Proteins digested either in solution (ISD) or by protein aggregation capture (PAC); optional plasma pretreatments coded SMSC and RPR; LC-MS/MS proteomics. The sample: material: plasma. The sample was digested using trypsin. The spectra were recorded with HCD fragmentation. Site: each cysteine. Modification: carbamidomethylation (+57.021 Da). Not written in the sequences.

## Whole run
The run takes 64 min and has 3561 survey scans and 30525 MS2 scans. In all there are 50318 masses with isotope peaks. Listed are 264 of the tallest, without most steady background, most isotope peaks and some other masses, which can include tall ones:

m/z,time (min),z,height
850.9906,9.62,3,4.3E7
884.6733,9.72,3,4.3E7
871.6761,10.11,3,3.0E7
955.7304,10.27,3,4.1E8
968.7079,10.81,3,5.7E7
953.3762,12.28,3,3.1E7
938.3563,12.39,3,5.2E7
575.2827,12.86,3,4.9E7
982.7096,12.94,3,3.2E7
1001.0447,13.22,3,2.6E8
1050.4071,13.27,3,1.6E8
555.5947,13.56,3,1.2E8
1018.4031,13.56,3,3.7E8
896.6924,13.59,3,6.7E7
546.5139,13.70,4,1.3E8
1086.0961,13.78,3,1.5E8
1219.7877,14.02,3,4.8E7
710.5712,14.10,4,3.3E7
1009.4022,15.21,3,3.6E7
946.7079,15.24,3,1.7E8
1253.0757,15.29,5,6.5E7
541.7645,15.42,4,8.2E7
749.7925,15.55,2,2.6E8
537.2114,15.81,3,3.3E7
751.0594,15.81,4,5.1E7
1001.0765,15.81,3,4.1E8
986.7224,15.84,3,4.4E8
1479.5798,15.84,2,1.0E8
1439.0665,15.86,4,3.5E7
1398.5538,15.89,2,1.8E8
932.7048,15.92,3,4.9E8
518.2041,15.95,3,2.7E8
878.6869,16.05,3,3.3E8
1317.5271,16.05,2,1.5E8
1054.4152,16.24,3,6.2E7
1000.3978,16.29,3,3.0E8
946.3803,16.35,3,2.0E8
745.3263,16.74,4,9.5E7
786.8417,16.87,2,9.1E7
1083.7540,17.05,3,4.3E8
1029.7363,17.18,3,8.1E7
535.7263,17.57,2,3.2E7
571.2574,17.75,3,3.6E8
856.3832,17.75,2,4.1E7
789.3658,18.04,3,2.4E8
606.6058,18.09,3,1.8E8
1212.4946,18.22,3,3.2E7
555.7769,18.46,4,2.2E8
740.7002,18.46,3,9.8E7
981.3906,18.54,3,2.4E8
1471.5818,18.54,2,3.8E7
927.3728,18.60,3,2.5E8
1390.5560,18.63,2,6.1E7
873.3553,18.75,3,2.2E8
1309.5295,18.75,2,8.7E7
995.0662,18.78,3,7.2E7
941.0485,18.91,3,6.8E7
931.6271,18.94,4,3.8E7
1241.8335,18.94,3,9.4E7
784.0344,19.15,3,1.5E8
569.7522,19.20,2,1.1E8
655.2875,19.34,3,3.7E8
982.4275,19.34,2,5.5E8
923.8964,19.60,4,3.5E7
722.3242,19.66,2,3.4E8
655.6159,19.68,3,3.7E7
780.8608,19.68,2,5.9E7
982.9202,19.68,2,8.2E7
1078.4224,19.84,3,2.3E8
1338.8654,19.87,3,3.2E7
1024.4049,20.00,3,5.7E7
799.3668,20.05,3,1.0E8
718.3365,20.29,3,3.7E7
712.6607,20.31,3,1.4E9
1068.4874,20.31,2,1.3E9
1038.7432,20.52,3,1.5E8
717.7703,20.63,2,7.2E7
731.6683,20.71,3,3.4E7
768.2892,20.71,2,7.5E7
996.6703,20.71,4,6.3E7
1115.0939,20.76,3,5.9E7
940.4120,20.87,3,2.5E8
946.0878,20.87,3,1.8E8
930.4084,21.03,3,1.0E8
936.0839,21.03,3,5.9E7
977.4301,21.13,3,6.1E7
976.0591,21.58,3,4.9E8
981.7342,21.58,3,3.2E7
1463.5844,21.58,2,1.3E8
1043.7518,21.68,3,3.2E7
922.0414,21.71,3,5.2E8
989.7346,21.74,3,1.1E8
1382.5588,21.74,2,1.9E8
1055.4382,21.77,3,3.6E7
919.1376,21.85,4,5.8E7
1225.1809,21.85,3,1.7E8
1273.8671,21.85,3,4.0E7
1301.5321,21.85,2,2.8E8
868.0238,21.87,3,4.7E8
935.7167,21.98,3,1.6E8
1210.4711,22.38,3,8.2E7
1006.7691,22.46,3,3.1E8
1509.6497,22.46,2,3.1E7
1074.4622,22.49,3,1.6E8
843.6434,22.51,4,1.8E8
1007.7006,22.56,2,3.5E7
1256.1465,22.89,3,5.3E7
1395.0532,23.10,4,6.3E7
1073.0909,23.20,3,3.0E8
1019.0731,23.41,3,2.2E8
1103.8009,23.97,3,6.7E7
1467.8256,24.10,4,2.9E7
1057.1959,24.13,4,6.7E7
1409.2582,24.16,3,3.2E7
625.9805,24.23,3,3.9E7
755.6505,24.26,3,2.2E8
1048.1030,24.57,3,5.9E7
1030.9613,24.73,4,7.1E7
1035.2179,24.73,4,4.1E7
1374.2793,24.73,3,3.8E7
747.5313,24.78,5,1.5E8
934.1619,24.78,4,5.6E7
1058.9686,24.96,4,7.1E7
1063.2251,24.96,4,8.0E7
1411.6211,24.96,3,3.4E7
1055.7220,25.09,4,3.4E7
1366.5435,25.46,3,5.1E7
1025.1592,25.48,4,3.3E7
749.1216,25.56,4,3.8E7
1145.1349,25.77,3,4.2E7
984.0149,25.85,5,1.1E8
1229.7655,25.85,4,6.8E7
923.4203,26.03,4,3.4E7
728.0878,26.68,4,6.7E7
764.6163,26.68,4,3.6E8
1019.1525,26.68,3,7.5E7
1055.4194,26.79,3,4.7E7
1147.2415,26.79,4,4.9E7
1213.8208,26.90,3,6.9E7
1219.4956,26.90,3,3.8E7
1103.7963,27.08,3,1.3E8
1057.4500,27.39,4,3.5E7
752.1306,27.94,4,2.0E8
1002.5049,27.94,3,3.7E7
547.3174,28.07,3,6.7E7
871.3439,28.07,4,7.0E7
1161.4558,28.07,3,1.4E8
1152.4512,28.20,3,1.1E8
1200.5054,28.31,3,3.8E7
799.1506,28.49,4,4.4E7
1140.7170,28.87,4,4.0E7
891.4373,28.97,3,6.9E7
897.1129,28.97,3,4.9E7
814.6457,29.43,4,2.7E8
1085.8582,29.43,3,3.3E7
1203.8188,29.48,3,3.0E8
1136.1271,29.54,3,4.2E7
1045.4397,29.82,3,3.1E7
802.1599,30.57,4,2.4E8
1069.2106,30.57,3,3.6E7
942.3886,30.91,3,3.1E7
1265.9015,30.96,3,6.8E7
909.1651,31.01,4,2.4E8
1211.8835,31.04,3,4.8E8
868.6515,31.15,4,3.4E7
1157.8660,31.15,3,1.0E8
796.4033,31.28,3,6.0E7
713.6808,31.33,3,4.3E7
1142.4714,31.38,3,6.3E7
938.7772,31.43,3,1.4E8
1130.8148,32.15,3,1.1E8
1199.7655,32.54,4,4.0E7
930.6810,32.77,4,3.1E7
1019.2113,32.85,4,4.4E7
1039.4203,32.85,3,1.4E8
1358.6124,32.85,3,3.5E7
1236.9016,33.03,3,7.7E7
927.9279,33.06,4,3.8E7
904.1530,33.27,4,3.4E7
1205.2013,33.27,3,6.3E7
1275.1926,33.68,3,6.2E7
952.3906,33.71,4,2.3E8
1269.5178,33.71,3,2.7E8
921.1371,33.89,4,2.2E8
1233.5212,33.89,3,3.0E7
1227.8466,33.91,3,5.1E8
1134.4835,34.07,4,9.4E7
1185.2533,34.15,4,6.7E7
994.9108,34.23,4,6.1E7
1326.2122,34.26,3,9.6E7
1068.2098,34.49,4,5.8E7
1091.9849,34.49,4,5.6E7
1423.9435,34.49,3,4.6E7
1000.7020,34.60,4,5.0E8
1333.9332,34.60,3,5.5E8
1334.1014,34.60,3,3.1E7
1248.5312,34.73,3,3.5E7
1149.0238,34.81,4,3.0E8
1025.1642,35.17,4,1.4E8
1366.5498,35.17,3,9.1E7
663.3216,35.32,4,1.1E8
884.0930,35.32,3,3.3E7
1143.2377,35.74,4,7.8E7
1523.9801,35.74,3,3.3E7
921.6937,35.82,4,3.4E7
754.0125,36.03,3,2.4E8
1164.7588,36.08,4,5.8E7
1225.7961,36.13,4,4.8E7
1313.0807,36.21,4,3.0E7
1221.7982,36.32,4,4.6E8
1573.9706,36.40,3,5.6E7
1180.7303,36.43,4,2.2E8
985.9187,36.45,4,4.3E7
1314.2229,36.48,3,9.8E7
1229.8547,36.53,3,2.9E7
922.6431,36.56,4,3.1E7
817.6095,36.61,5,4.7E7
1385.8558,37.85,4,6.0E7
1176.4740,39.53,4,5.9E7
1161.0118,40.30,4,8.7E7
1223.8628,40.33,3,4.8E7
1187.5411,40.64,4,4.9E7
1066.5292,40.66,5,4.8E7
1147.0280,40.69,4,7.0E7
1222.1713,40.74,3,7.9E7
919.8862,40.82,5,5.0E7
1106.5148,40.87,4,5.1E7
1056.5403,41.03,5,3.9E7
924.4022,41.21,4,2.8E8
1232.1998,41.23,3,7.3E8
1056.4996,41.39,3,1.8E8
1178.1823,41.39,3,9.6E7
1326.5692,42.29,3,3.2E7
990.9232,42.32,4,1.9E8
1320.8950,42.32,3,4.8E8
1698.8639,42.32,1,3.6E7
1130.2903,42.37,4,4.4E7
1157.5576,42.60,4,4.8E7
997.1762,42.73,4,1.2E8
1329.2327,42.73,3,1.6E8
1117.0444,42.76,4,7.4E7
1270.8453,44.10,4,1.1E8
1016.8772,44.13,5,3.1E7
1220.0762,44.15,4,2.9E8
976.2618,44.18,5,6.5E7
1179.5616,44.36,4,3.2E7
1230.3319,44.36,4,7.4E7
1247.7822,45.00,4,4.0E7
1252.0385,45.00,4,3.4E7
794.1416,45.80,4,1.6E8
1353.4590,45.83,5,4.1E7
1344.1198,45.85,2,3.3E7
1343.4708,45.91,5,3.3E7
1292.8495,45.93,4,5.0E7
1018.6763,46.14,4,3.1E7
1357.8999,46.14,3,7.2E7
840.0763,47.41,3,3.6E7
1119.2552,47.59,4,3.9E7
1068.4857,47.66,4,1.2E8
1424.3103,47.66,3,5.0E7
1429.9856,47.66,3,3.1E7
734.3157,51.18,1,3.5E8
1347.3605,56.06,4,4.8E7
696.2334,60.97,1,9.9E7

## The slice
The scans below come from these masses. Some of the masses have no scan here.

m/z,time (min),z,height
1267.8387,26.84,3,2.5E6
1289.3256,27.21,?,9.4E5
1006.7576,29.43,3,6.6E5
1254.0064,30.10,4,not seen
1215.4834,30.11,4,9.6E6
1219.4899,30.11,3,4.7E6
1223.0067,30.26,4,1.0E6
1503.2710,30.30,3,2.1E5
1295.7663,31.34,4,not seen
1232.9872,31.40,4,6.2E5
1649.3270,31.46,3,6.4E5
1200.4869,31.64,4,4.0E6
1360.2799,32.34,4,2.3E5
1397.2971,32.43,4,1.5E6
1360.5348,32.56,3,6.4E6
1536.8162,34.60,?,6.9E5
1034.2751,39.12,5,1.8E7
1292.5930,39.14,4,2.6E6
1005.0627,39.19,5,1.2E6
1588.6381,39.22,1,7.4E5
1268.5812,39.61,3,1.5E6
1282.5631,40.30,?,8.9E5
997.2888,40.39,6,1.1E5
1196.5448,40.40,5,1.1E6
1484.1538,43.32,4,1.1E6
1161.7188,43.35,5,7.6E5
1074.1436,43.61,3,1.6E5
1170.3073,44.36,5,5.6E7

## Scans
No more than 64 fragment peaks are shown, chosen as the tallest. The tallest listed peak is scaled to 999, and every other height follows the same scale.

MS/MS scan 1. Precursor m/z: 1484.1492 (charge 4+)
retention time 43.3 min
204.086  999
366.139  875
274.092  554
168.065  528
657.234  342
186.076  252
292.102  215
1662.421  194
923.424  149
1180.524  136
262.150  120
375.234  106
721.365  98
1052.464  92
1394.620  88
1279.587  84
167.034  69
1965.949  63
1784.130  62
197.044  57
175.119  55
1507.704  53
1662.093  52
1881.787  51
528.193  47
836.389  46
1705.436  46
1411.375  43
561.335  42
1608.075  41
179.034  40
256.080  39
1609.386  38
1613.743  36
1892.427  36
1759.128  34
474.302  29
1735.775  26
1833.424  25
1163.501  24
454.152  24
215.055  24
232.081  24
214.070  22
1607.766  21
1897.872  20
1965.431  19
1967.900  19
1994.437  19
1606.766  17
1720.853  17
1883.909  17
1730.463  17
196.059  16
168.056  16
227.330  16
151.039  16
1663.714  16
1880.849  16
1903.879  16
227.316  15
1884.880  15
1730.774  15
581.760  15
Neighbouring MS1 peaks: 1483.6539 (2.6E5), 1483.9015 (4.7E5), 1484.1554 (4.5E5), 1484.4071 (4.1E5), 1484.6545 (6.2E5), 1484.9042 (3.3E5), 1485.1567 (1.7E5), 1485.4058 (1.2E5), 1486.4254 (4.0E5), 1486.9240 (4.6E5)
Fragment ions:
y1 +R	175.12
y2 +S	262.15
y3 +L	375.23
y4 +V	474.30
y5 +S	561.34
y6 +C	721.37
y7 +D	836.39
y8 +S	923.42
y9 +E	1052.46
y10 +Q	1180.52
y11 +V	1279.59
y12 +D	1394.62
y13 +L	1507.70
y14 +V	1606.77
y10-NH3	1163.50
y10-H2O++	581.76
HexNAc-2H2O	168.07
HexNAc-H2O	186.08
HexNAc	204.09
NeuAc-H2O	274.09
NeuAc	292.10
HexHexNAc	366.14
Hex2HexNAc	528.19
HexHexNAcNeuAc	657.23
Y1++	1892.43
Y1+Fuc++	1965.43
y14 isotope	1607.77
Y1+Fuc++ isotope	1965.95
Peptide: IADAHLDRVEN[Glycan:HexNAc4Hex5Fuc1NeuAc2]TTVYYLVLDVQESDCSVLSR as its M+2 isotope
Confidence: 90%

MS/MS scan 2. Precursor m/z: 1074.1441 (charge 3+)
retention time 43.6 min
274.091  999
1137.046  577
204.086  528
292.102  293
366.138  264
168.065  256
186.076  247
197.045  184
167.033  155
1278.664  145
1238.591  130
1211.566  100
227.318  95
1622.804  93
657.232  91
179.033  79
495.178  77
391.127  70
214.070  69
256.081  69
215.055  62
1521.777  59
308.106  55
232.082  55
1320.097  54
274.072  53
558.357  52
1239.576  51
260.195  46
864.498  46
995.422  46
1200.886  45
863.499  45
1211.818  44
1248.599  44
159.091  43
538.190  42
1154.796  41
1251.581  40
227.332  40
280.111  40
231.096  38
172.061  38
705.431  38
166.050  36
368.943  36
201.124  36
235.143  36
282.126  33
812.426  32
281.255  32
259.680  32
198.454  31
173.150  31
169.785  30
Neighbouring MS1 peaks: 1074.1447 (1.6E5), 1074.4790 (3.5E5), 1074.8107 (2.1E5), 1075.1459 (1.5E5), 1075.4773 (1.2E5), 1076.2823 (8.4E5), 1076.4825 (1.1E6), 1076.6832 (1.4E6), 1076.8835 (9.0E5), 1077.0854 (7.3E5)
Fragment ions:
y2 +LK	260.20
y6	558.36
y7 +F	705.43
y9 +GT	863.50
y13	1278.66
y15 +GW	1521.78
y16 +T	1622.80
b2 +TE	231.10
b3 +C	391.13
b4 +F	538.19
b8	995.42
HexNAc-2H2O	168.07
HexNAc-H2O	186.08
HexNAc	204.09
NeuAc-H2O	274.09
NeuAc	292.10
HexHexNAc	366.14
HexHexNAcNeuAc	657.23
Y0++	1137.05
Y1++	1238.59
int(CF-CO)	280.11
int(CF)	308.11
imm. W	159.09
y9 isotope	864.50
Peptide: TECFITGWGETQGTFGAGLLK with O-linked sugar of composition HexNAc1Hex1NeuAc2 (+947.323 Da) (unlocalised)
Confidence: 90%

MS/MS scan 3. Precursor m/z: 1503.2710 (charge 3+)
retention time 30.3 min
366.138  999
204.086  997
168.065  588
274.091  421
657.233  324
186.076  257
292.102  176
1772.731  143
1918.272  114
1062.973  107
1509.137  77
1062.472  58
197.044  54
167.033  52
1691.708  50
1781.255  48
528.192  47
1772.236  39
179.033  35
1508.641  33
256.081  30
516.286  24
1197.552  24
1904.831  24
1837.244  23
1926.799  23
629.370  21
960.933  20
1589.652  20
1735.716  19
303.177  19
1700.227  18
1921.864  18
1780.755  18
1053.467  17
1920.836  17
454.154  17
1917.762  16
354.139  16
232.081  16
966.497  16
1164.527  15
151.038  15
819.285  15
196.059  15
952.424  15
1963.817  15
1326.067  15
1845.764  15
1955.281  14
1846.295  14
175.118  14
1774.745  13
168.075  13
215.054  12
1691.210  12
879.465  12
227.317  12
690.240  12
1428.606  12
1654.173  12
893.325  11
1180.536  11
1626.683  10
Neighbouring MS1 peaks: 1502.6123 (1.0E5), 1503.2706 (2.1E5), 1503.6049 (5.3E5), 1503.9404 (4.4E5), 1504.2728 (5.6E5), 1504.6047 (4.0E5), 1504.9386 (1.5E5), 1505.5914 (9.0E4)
Fragment ions:
y1 +R	175.12
y2 +Q	303.18
y4 +NV	516.29
y5 +L	629.37
y7 +SY	879.47
y8 +S	966.50
b3-NH3	354.14
HexNAc-2H2O	168.07
HexNAc-H2O	186.08
HexNAc	204.09
NeuAc-H2O	274.09
NeuAc	292.10
HexHexNAc	366.14
Hex2HexNAc	528.19
HexHexNAcNeuAc	657.23
Y0++	960.93
Y1++	1062.47
Y4++	1326.07
Y1++ isotope	1062.97
Peptide: QNQCFYNSSYLNVQR with an N-glycan of about 2587 Da, composition not settled
Confidence: 90%

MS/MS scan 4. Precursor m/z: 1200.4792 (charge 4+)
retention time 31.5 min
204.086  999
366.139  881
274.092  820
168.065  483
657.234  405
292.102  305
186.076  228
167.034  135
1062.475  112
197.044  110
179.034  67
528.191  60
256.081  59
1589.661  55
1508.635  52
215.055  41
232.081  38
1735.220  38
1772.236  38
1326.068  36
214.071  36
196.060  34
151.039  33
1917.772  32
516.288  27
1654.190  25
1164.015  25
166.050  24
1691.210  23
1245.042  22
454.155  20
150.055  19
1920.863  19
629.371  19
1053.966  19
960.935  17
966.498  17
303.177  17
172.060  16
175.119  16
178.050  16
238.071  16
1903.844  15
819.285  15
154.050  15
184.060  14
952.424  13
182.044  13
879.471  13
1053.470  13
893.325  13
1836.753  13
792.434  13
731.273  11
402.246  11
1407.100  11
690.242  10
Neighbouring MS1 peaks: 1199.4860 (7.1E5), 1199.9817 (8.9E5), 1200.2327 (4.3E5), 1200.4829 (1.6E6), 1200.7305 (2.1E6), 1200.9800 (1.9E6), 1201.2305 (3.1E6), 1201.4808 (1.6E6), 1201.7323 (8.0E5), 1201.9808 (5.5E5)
Fragment ions:
y1 +R	175.12
y2 +Q	303.18
y3 +V	402.25
y4 +N	516.29
y5 +L	629.37
y6 +Y	792.43
y7 +S	879.47
y8 +S	966.50
HexNAc-2H2O	168.07
HexNAc-H2O	186.08
HexNAc	204.09
NeuAc-H2O	274.09
NeuAc	292.10
HexHexNAc	366.14
Hex2HexNAc	528.19
HexHexNAcNeuAc	657.23
Y0++	960.94
Y1++	1062.48
Y2++	1164.02
Y3++	1245.04
Y4++	1326.07
Y5++	1407.10
Y0	1920.86
Peptide: QNQCFYNSSYLNVQR with an N-glycan of about 2878 Da, composition not settled
Confidence: 90%

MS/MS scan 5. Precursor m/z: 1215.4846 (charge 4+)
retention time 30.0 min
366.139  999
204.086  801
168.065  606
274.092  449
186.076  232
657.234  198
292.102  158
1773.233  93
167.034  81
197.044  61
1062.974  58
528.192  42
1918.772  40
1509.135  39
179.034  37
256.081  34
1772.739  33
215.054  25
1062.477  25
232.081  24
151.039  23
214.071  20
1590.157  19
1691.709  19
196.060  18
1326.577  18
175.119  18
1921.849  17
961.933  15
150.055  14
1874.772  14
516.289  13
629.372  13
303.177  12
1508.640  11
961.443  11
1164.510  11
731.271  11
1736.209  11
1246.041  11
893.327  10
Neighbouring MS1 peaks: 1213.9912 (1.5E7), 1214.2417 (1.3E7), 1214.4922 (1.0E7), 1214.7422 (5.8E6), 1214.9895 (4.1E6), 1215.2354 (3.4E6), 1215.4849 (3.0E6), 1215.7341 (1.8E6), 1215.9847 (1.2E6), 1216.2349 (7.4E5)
Fragment ions: nothing assigned
Peptide: unknown

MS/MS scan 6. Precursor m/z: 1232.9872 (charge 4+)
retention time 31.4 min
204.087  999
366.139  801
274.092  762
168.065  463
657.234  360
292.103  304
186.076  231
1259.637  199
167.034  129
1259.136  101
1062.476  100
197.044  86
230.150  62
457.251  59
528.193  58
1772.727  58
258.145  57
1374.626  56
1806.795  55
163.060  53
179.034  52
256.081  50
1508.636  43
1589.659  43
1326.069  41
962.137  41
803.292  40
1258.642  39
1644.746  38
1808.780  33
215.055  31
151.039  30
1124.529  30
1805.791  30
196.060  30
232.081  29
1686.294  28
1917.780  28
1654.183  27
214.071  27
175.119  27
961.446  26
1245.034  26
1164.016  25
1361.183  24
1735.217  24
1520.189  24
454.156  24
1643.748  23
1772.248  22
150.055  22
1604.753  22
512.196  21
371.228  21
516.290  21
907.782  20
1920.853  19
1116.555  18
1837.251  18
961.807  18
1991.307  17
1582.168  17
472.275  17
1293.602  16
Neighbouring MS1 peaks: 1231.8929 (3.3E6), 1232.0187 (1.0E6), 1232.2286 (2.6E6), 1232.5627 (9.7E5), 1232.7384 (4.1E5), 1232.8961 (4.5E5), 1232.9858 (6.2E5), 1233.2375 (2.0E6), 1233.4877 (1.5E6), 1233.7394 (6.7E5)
Fragment ions: nothing assigned
Peptide: no peptide assigned

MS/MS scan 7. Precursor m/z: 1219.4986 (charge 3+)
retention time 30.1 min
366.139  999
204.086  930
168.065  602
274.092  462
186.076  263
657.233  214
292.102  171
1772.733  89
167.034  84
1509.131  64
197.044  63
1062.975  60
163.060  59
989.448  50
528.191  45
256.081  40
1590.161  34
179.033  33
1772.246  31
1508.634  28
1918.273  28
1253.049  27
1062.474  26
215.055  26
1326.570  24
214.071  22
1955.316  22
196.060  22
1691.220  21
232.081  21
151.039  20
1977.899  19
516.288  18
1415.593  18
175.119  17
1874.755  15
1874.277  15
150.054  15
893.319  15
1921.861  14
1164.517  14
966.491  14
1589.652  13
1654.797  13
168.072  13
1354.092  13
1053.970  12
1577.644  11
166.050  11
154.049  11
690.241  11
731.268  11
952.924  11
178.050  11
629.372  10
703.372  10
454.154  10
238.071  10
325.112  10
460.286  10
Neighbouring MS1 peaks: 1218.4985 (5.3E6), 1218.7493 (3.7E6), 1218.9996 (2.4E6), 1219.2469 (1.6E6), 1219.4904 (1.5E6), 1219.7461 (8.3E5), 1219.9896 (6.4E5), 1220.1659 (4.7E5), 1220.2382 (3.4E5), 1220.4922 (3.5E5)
Fragment ions: nothing assigned
Peptide: unassigned

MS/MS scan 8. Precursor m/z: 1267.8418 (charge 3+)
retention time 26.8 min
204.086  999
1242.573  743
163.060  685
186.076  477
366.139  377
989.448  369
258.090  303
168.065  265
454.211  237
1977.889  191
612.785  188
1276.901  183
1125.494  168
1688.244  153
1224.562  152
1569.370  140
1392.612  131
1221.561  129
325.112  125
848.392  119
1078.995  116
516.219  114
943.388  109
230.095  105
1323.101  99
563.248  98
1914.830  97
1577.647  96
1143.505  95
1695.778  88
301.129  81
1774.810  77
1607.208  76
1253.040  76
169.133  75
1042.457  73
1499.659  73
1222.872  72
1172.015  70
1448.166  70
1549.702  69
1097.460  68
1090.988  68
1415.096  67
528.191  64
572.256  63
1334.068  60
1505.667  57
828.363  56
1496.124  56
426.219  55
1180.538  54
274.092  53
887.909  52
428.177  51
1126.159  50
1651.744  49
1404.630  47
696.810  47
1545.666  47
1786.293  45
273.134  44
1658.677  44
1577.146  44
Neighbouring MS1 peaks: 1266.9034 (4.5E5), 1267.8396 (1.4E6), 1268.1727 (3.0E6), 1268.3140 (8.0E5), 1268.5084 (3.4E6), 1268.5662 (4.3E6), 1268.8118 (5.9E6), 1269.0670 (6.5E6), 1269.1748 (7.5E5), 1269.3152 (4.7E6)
Fragment ions: nothing assigned
Peptide: unknown

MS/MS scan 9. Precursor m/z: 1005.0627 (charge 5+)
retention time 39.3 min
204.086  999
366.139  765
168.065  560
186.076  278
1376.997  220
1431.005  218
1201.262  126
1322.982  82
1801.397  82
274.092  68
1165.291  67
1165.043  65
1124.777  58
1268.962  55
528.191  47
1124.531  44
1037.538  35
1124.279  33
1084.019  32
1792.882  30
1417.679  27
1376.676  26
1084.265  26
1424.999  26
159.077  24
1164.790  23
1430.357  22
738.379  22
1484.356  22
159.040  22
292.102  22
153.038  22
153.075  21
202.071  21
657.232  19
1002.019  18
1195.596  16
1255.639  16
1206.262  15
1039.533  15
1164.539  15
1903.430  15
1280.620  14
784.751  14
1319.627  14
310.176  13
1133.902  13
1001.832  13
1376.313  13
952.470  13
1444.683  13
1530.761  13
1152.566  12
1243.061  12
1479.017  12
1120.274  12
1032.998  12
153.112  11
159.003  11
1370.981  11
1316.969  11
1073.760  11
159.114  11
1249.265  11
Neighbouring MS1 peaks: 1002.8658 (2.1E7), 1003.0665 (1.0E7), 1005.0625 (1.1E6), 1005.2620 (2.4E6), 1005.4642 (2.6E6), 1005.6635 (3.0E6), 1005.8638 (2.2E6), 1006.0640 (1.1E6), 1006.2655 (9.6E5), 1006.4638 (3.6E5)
Fragment ions:
y2 +YK	310.18
y6	738.38
y8 +WL	1037.54
y9 +D	1152.57
y10 +Q	1280.62
y11 +H	1417.68
y12 +L	1530.76
HexNAc-2H2O	168.07
HexNAc-H2O	186.08
HexNAc	204.09
HexHexNAc	366.14
Hex2HexNAc	528.19
Y4++++	1033.00
Y1+++	1201.26
Y2+++	1268.96
Y3+++	1322.98
Y4+++	1377.00
Y5+++	1431.01
Y1++	1801.40
Peptide: EEQYNSTYRVVSVLTVLHQDWLNGKEYK plus an N-glycan near 1623 Da; its composition is open
Confidence: 90%

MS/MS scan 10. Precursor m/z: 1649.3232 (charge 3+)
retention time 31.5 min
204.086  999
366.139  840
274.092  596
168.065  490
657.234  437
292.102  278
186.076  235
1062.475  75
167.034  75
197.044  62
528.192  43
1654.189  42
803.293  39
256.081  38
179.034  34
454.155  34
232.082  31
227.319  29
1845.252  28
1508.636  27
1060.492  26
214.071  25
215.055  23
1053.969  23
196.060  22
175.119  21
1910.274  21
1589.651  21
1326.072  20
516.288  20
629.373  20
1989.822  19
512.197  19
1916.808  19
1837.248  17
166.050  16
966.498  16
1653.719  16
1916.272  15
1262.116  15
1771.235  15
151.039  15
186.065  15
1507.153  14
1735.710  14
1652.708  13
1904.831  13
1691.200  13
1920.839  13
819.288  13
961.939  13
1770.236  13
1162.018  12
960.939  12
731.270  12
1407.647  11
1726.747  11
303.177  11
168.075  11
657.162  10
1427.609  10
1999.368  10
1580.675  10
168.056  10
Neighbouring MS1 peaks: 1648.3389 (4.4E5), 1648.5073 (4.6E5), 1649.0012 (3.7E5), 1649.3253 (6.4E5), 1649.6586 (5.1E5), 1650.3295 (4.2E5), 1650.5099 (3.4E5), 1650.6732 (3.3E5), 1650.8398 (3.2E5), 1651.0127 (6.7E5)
Fragment ions:
y1 +R	175.12
y2 +Q	303.18
y4 +NV	516.29
y5 +L	629.37
y8 +SSY	966.50
HexNAc-2H2O	168.07
HexNAc-H2O	186.08
HexNAc	204.09
NeuAc-H2O	274.09
NeuAc	292.10
HexHexNAc	366.14
HexHexNAcFuc	512.20
Hex2HexNAc	528.19
HexHexNAcNeuAc	657.23
Y0++	960.94
Y1++	1062.48
Y4++	1326.07
Peptide: QNQCFYNSSYLNVQR with an N-glycan of about 3024 Da, composition not settled, taking the precursor as the M+1 isotope peak
Confidence: 90%

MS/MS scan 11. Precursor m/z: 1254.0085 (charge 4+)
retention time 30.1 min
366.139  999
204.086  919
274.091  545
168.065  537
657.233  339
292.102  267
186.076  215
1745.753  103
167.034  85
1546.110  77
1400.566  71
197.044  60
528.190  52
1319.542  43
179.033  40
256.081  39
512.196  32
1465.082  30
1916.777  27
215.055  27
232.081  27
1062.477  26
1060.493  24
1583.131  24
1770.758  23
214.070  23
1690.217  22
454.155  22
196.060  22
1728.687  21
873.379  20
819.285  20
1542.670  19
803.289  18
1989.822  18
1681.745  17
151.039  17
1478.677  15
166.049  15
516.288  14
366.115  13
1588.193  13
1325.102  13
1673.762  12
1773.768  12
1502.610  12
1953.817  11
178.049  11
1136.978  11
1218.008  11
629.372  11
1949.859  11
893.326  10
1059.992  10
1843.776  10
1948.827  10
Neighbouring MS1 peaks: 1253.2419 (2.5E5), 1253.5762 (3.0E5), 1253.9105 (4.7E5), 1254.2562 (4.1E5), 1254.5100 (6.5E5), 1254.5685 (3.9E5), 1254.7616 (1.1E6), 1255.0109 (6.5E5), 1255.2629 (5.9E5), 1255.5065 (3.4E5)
Fragment ions: nothing assigned
Peptide: no confident match

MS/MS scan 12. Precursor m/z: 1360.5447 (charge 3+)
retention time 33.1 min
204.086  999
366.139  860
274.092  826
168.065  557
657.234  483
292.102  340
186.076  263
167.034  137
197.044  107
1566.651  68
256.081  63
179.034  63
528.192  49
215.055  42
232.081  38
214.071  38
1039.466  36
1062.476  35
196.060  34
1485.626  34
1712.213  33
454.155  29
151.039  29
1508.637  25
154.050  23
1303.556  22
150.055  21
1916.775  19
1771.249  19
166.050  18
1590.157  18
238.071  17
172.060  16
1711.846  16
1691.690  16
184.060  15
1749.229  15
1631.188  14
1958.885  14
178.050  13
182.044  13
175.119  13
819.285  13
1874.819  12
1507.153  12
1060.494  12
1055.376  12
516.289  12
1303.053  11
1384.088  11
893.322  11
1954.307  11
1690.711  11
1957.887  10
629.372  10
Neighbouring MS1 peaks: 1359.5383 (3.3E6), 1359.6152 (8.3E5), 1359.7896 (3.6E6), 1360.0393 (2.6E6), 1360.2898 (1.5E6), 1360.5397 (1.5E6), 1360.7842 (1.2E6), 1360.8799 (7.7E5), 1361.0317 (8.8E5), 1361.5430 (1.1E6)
Fragment ions: nothing assigned
Peptide: no confident match

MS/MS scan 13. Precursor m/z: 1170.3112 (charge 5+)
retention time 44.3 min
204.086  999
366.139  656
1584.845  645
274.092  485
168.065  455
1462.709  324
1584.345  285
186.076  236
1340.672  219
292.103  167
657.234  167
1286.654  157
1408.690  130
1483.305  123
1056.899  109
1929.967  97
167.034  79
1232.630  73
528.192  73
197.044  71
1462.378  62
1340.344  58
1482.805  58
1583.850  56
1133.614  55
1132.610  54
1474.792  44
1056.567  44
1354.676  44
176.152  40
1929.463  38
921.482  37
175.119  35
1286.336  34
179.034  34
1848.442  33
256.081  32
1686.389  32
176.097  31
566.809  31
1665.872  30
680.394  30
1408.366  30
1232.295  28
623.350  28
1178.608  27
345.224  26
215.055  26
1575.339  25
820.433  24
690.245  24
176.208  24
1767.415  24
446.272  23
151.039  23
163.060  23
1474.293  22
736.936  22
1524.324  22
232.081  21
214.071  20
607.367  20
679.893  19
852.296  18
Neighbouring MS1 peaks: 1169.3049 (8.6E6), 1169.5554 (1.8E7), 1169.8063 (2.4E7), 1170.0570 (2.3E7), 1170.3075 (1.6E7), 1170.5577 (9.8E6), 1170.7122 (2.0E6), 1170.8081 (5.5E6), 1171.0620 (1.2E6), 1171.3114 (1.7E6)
Fragment ions: nothing assigned
Peptide: unknown

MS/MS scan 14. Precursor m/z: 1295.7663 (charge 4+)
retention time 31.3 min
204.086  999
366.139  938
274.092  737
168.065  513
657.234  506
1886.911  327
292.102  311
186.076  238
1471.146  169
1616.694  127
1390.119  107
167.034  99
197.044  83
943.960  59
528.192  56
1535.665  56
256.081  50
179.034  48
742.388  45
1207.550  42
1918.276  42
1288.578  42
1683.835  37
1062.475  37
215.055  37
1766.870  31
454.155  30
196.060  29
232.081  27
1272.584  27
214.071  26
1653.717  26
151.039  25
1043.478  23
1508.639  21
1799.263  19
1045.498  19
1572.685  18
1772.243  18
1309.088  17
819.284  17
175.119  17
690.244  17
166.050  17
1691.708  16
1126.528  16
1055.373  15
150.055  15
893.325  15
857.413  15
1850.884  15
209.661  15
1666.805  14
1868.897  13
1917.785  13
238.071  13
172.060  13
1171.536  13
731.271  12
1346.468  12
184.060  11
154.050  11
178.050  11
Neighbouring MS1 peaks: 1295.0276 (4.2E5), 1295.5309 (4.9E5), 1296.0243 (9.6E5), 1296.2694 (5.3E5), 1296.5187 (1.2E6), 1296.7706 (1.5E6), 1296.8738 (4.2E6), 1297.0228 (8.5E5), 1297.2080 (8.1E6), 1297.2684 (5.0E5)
Fragment ions: nothing assigned
Peptide: not identified

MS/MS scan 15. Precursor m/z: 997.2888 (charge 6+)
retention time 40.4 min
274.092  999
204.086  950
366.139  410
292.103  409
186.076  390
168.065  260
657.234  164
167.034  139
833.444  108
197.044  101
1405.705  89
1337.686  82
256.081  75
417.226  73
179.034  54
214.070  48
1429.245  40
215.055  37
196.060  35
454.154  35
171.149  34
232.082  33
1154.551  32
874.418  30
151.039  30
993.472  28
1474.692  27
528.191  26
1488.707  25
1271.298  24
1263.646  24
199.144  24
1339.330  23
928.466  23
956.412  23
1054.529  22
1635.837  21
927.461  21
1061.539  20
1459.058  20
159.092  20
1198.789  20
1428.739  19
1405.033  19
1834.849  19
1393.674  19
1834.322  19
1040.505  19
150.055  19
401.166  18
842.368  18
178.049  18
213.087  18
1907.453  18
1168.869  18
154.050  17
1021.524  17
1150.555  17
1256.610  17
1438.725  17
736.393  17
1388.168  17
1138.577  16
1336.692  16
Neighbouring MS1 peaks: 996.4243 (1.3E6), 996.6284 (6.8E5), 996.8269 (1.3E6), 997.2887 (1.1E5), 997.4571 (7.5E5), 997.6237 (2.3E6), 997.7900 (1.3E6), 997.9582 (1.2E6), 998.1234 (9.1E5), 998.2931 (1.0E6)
Fragment ions: nothing assigned
Peptide: none found

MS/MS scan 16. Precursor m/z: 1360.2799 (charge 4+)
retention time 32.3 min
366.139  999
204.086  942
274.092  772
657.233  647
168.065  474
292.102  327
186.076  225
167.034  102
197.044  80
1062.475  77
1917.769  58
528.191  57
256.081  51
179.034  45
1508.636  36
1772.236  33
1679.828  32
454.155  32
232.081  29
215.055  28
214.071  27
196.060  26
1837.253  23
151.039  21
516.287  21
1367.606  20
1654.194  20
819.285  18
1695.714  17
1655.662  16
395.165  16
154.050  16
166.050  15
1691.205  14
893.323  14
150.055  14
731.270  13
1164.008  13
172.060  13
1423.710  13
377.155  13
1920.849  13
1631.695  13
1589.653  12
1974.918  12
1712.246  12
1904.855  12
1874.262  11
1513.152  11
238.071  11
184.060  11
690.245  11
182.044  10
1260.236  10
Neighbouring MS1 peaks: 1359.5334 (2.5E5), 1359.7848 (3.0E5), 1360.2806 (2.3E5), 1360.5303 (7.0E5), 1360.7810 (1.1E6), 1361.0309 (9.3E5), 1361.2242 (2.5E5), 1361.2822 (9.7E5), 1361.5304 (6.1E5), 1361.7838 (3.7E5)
Fragment ions: nothing assigned
Peptide: none found

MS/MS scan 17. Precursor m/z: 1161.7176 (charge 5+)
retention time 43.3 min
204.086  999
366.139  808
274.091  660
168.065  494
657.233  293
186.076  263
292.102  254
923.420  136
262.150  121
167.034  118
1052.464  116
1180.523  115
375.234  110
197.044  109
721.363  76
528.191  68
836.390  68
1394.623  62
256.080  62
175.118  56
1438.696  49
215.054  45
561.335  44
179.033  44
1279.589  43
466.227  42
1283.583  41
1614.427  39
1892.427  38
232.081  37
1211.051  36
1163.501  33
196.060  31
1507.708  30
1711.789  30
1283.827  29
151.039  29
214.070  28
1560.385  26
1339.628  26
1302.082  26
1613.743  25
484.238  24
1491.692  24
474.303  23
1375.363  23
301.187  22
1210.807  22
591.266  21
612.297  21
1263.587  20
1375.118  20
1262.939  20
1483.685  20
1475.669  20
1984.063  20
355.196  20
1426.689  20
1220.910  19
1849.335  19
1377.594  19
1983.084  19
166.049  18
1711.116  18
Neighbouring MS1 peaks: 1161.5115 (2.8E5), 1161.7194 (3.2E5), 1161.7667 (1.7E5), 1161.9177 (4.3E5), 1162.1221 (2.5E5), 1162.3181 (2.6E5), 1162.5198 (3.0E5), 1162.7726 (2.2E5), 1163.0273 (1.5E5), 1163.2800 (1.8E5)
Fragment ions:
y1 +R	175.12
y2 +S	262.15
y3 +L	375.23
y4 +V	474.30
y5 +S	561.34
y6 +C	721.36
y7 +D	836.39
y8 +S	923.42
y9 +E	1052.46
y10 +Q	1180.52
y11 +V	1279.59
y12 +D	1394.62
y13 +L	1507.71
y10-NH3	1163.50
y12-NH3	1377.59
HexNAc-2H2O	168.07
HexNAc-H2O	186.08
HexNAc	204.09
HexHexNAc	366.14
Hex2HexNAc	528.19
Y5+++	1491.69
Y1++	1892.43
Peptide: IADAHLDRVENTTVYYLVLDVQESDCSVLSR with an N-glycan of about 2223 Da, composition not settled, taking the precursor as the M+1 isotope peak
Confidence: 90%

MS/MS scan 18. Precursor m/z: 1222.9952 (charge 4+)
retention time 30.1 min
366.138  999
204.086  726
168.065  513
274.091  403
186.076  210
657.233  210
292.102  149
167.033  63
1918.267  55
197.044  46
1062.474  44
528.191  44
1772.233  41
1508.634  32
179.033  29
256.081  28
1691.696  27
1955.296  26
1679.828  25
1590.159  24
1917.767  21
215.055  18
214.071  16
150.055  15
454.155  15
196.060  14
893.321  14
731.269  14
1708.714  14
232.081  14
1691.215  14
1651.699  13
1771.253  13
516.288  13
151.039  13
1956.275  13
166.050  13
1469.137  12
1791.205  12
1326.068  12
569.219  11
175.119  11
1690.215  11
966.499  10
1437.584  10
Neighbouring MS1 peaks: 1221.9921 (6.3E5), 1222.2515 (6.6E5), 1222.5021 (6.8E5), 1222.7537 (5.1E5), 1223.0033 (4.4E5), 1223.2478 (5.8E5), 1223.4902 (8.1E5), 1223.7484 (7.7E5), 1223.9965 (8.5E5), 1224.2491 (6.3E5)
Fragment ions:
y1 +R	175.12
y4 +NVQ	516.29
y8	966.50
HexNAc-2H2O	168.07
HexNAc-H2O	186.08
HexNAc	204.09
NeuAc-H2O	274.09
NeuAc	292.10
HexHexNAc	366.14
Hex2HexNAc	528.19
HexHexNAcNeuAc	657.23
Y1++	1062.47
Y4++	1326.07
Peptide: QNQCFYNSSYLNVQR with an N-glycan of about 2968 Da, composition not settled
Confidence: 90%

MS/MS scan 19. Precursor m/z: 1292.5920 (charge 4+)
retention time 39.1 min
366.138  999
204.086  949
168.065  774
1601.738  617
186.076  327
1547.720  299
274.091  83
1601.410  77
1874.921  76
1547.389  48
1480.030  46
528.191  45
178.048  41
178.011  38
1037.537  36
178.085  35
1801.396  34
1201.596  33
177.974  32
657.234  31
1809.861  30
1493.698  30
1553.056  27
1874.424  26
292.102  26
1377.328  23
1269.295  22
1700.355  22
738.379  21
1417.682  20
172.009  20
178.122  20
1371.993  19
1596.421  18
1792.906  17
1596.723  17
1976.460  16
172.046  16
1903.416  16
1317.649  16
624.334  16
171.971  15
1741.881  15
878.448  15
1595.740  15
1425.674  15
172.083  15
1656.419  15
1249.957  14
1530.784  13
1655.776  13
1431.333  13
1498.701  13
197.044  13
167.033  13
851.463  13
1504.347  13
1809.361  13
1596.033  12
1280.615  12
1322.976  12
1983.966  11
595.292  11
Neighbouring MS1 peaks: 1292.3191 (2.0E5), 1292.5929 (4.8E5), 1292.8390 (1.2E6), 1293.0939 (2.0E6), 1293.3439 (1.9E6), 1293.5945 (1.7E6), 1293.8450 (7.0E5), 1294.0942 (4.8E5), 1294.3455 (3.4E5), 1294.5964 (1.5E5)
Fragment ions:
y5	624.33
y6 +N	738.38
y7 +L	851.46
y8 +W	1037.54
y10 +QD	1280.62
y11 +H	1417.68
y12 +L	1530.78
HexNAc-2H2O	168.07
HexNAc-H2O	186.08
HexNAc	204.09
HexHexNAc	366.14
Hex2HexNAc	528.19
Y1+Fuc+++	1249.96
Y2+Fuc+++	1317.65
Y3+++	1322.98
Y1++	1801.40
Y1+Fuc++	1874.42
Y3++	1983.97
Y1+Fuc++ isotope	1874.92
Peptide: EEQYNSTYRVVSVLTVLHQDWLNGKEYK plus an N-glycan near 1769 Da; its composition is open
Confidence: 90%

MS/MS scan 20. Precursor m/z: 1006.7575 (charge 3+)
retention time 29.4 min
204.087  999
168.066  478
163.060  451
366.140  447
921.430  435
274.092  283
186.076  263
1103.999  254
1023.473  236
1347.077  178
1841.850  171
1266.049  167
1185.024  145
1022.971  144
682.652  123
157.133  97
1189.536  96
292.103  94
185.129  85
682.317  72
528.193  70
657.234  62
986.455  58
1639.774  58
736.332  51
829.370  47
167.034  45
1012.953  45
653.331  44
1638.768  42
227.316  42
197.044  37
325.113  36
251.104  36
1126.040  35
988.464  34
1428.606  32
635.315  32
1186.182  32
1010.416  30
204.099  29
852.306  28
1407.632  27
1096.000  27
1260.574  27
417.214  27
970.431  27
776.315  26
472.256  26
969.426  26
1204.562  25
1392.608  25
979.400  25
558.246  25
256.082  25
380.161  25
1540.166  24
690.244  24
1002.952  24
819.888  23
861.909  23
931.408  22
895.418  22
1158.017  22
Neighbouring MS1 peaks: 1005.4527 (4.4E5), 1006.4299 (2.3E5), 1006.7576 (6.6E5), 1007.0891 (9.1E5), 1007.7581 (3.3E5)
Fragment ions:
y4	558.25
y6 +SM	776.32
y8 +PI	986.46
y10 +FA	1204.56
b2 +AL	185.13
b6	653.33
y8-NH3	969.43
b4-H2O	417.21
b6-H2O	635.32
a2	157.13
HexNAc-2H2O	168.07
HexNAc-H2O	186.08
HexNAc	204.09
HexHexNAc	366.14
Hex2HexNAc	528.19
Y2+++	682.32
Y3+++	736.33
Y0++	819.89
Y1++	921.43
Y2++	1022.97
Y3++	1104.00
Y4++	1185.02
Y5++	1266.05
Y0	1638.77
Y1	1841.85
int(YS)	251.10
Y2+++ isotope	682.65
y8-NH3 isotope	970.43
Y2++ isotope	1023.47
Y0 isotope	1639.77
Peptide: ALYSFAPISMHCNK carrying about 1378 Da of N-glycan of unsettled composition, taking the precursor as the M+1 isotope peak
Confidence: 90%

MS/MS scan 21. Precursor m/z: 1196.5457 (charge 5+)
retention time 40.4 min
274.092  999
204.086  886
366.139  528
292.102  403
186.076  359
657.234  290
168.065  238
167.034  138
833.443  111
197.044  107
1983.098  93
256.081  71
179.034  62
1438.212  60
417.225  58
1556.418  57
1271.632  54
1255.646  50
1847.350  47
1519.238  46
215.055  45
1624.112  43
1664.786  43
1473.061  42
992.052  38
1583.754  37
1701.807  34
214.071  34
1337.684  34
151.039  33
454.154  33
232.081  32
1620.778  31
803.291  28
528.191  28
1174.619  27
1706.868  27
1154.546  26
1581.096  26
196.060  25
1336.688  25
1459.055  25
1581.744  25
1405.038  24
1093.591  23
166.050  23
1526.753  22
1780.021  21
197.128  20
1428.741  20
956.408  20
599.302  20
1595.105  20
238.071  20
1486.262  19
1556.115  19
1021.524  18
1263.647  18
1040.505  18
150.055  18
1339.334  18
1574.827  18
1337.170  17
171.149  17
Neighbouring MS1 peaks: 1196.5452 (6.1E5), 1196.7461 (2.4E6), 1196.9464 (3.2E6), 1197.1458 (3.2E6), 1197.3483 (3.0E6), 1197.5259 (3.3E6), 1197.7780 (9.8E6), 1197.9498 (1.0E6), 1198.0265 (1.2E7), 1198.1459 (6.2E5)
Fragment ions: nothing assigned
Peptide: unidentified

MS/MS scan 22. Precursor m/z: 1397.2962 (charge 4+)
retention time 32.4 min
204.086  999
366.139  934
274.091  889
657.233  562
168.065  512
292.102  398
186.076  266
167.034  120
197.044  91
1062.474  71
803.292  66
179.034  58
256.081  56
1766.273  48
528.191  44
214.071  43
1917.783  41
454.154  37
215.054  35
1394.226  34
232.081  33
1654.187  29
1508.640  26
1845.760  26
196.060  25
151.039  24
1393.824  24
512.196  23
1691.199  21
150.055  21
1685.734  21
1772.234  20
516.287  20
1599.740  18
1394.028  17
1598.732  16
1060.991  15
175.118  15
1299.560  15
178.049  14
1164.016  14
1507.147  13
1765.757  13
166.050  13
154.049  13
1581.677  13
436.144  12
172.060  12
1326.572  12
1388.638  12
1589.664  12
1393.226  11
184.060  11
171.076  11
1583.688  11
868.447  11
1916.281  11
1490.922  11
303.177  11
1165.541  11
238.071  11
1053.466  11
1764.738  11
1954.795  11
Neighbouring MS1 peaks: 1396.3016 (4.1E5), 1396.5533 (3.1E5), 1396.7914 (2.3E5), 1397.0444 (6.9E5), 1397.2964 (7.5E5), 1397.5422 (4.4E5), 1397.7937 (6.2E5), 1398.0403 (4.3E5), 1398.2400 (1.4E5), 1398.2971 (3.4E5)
Fragment ions: nothing assigned
Peptide: unassigned

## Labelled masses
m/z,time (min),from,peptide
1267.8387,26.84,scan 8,not assigned
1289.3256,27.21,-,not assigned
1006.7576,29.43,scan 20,"ALYSFAPISMHCNK, glycosylated (about 1378 Da of glycan, composition uncertain), taking the precursor as the M+1 isotope peak"
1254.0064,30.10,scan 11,not assigned
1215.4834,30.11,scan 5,not assigned
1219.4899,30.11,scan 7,not assigned
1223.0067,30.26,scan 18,QNQCFYNSSYLNVQR plus an N-glycan near 2968 Da; its composition is open
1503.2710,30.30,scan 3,QNQCFYNSSYLNVQR carrying about 2587 Da of N-glycan of unsettled composition
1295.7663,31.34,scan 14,not assigned
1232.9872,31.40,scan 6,not assigned
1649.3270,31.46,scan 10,"QNQCFYNSSYLNVQR, glycosylated (about 3024 Da of glycan, composition uncertain), taking the precursor as the M+1 isotope peak"
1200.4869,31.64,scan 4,"QNQCFYNSSYLNVQR, glycosylated (about 2878 Da of glycan, composition uncertain)"
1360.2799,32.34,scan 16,not assigned
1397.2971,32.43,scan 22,not assigned
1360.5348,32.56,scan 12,not assigned
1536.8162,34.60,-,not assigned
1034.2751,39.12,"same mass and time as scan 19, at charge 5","EEQYNSTYRVVSVLTVLHQDWLNGKEYK, glycosylated (about 1769 Da of glycan, composition uncertain)"
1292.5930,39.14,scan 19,EEQYNSTYRVVSVLTVLHQDWLNGKEYK carrying about 1769 Da of N-glycan of unsettled composition
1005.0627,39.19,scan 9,EEQYNSTYRVVSVLTVLHQDWLNGKEYK carrying about 1623 Da of N-glycan of unsettled composition
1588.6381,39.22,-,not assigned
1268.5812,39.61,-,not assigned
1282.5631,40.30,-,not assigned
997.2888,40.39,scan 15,not assigned
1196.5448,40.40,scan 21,not assigned
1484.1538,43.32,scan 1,IADAHLDRVEN[Glycan:HexNAc4Hex5Fuc1NeuAc2]TTVYYLVLDVQESDCSVLSR as its M+2 isotope
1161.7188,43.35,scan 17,"IADAHLDRVENTTVYYLVLDVQESDCSVLSR plus an N-glycan near 2223 Da; its composition is open, taking the precursor as the M+1 isotope peak"
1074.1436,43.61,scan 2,TECFITGWGETQGTFGAGLLK + O-linked sugar of composition HexNAc1Hex1NeuAc2 (+947.323 Da) (site open)
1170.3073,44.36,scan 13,not assigned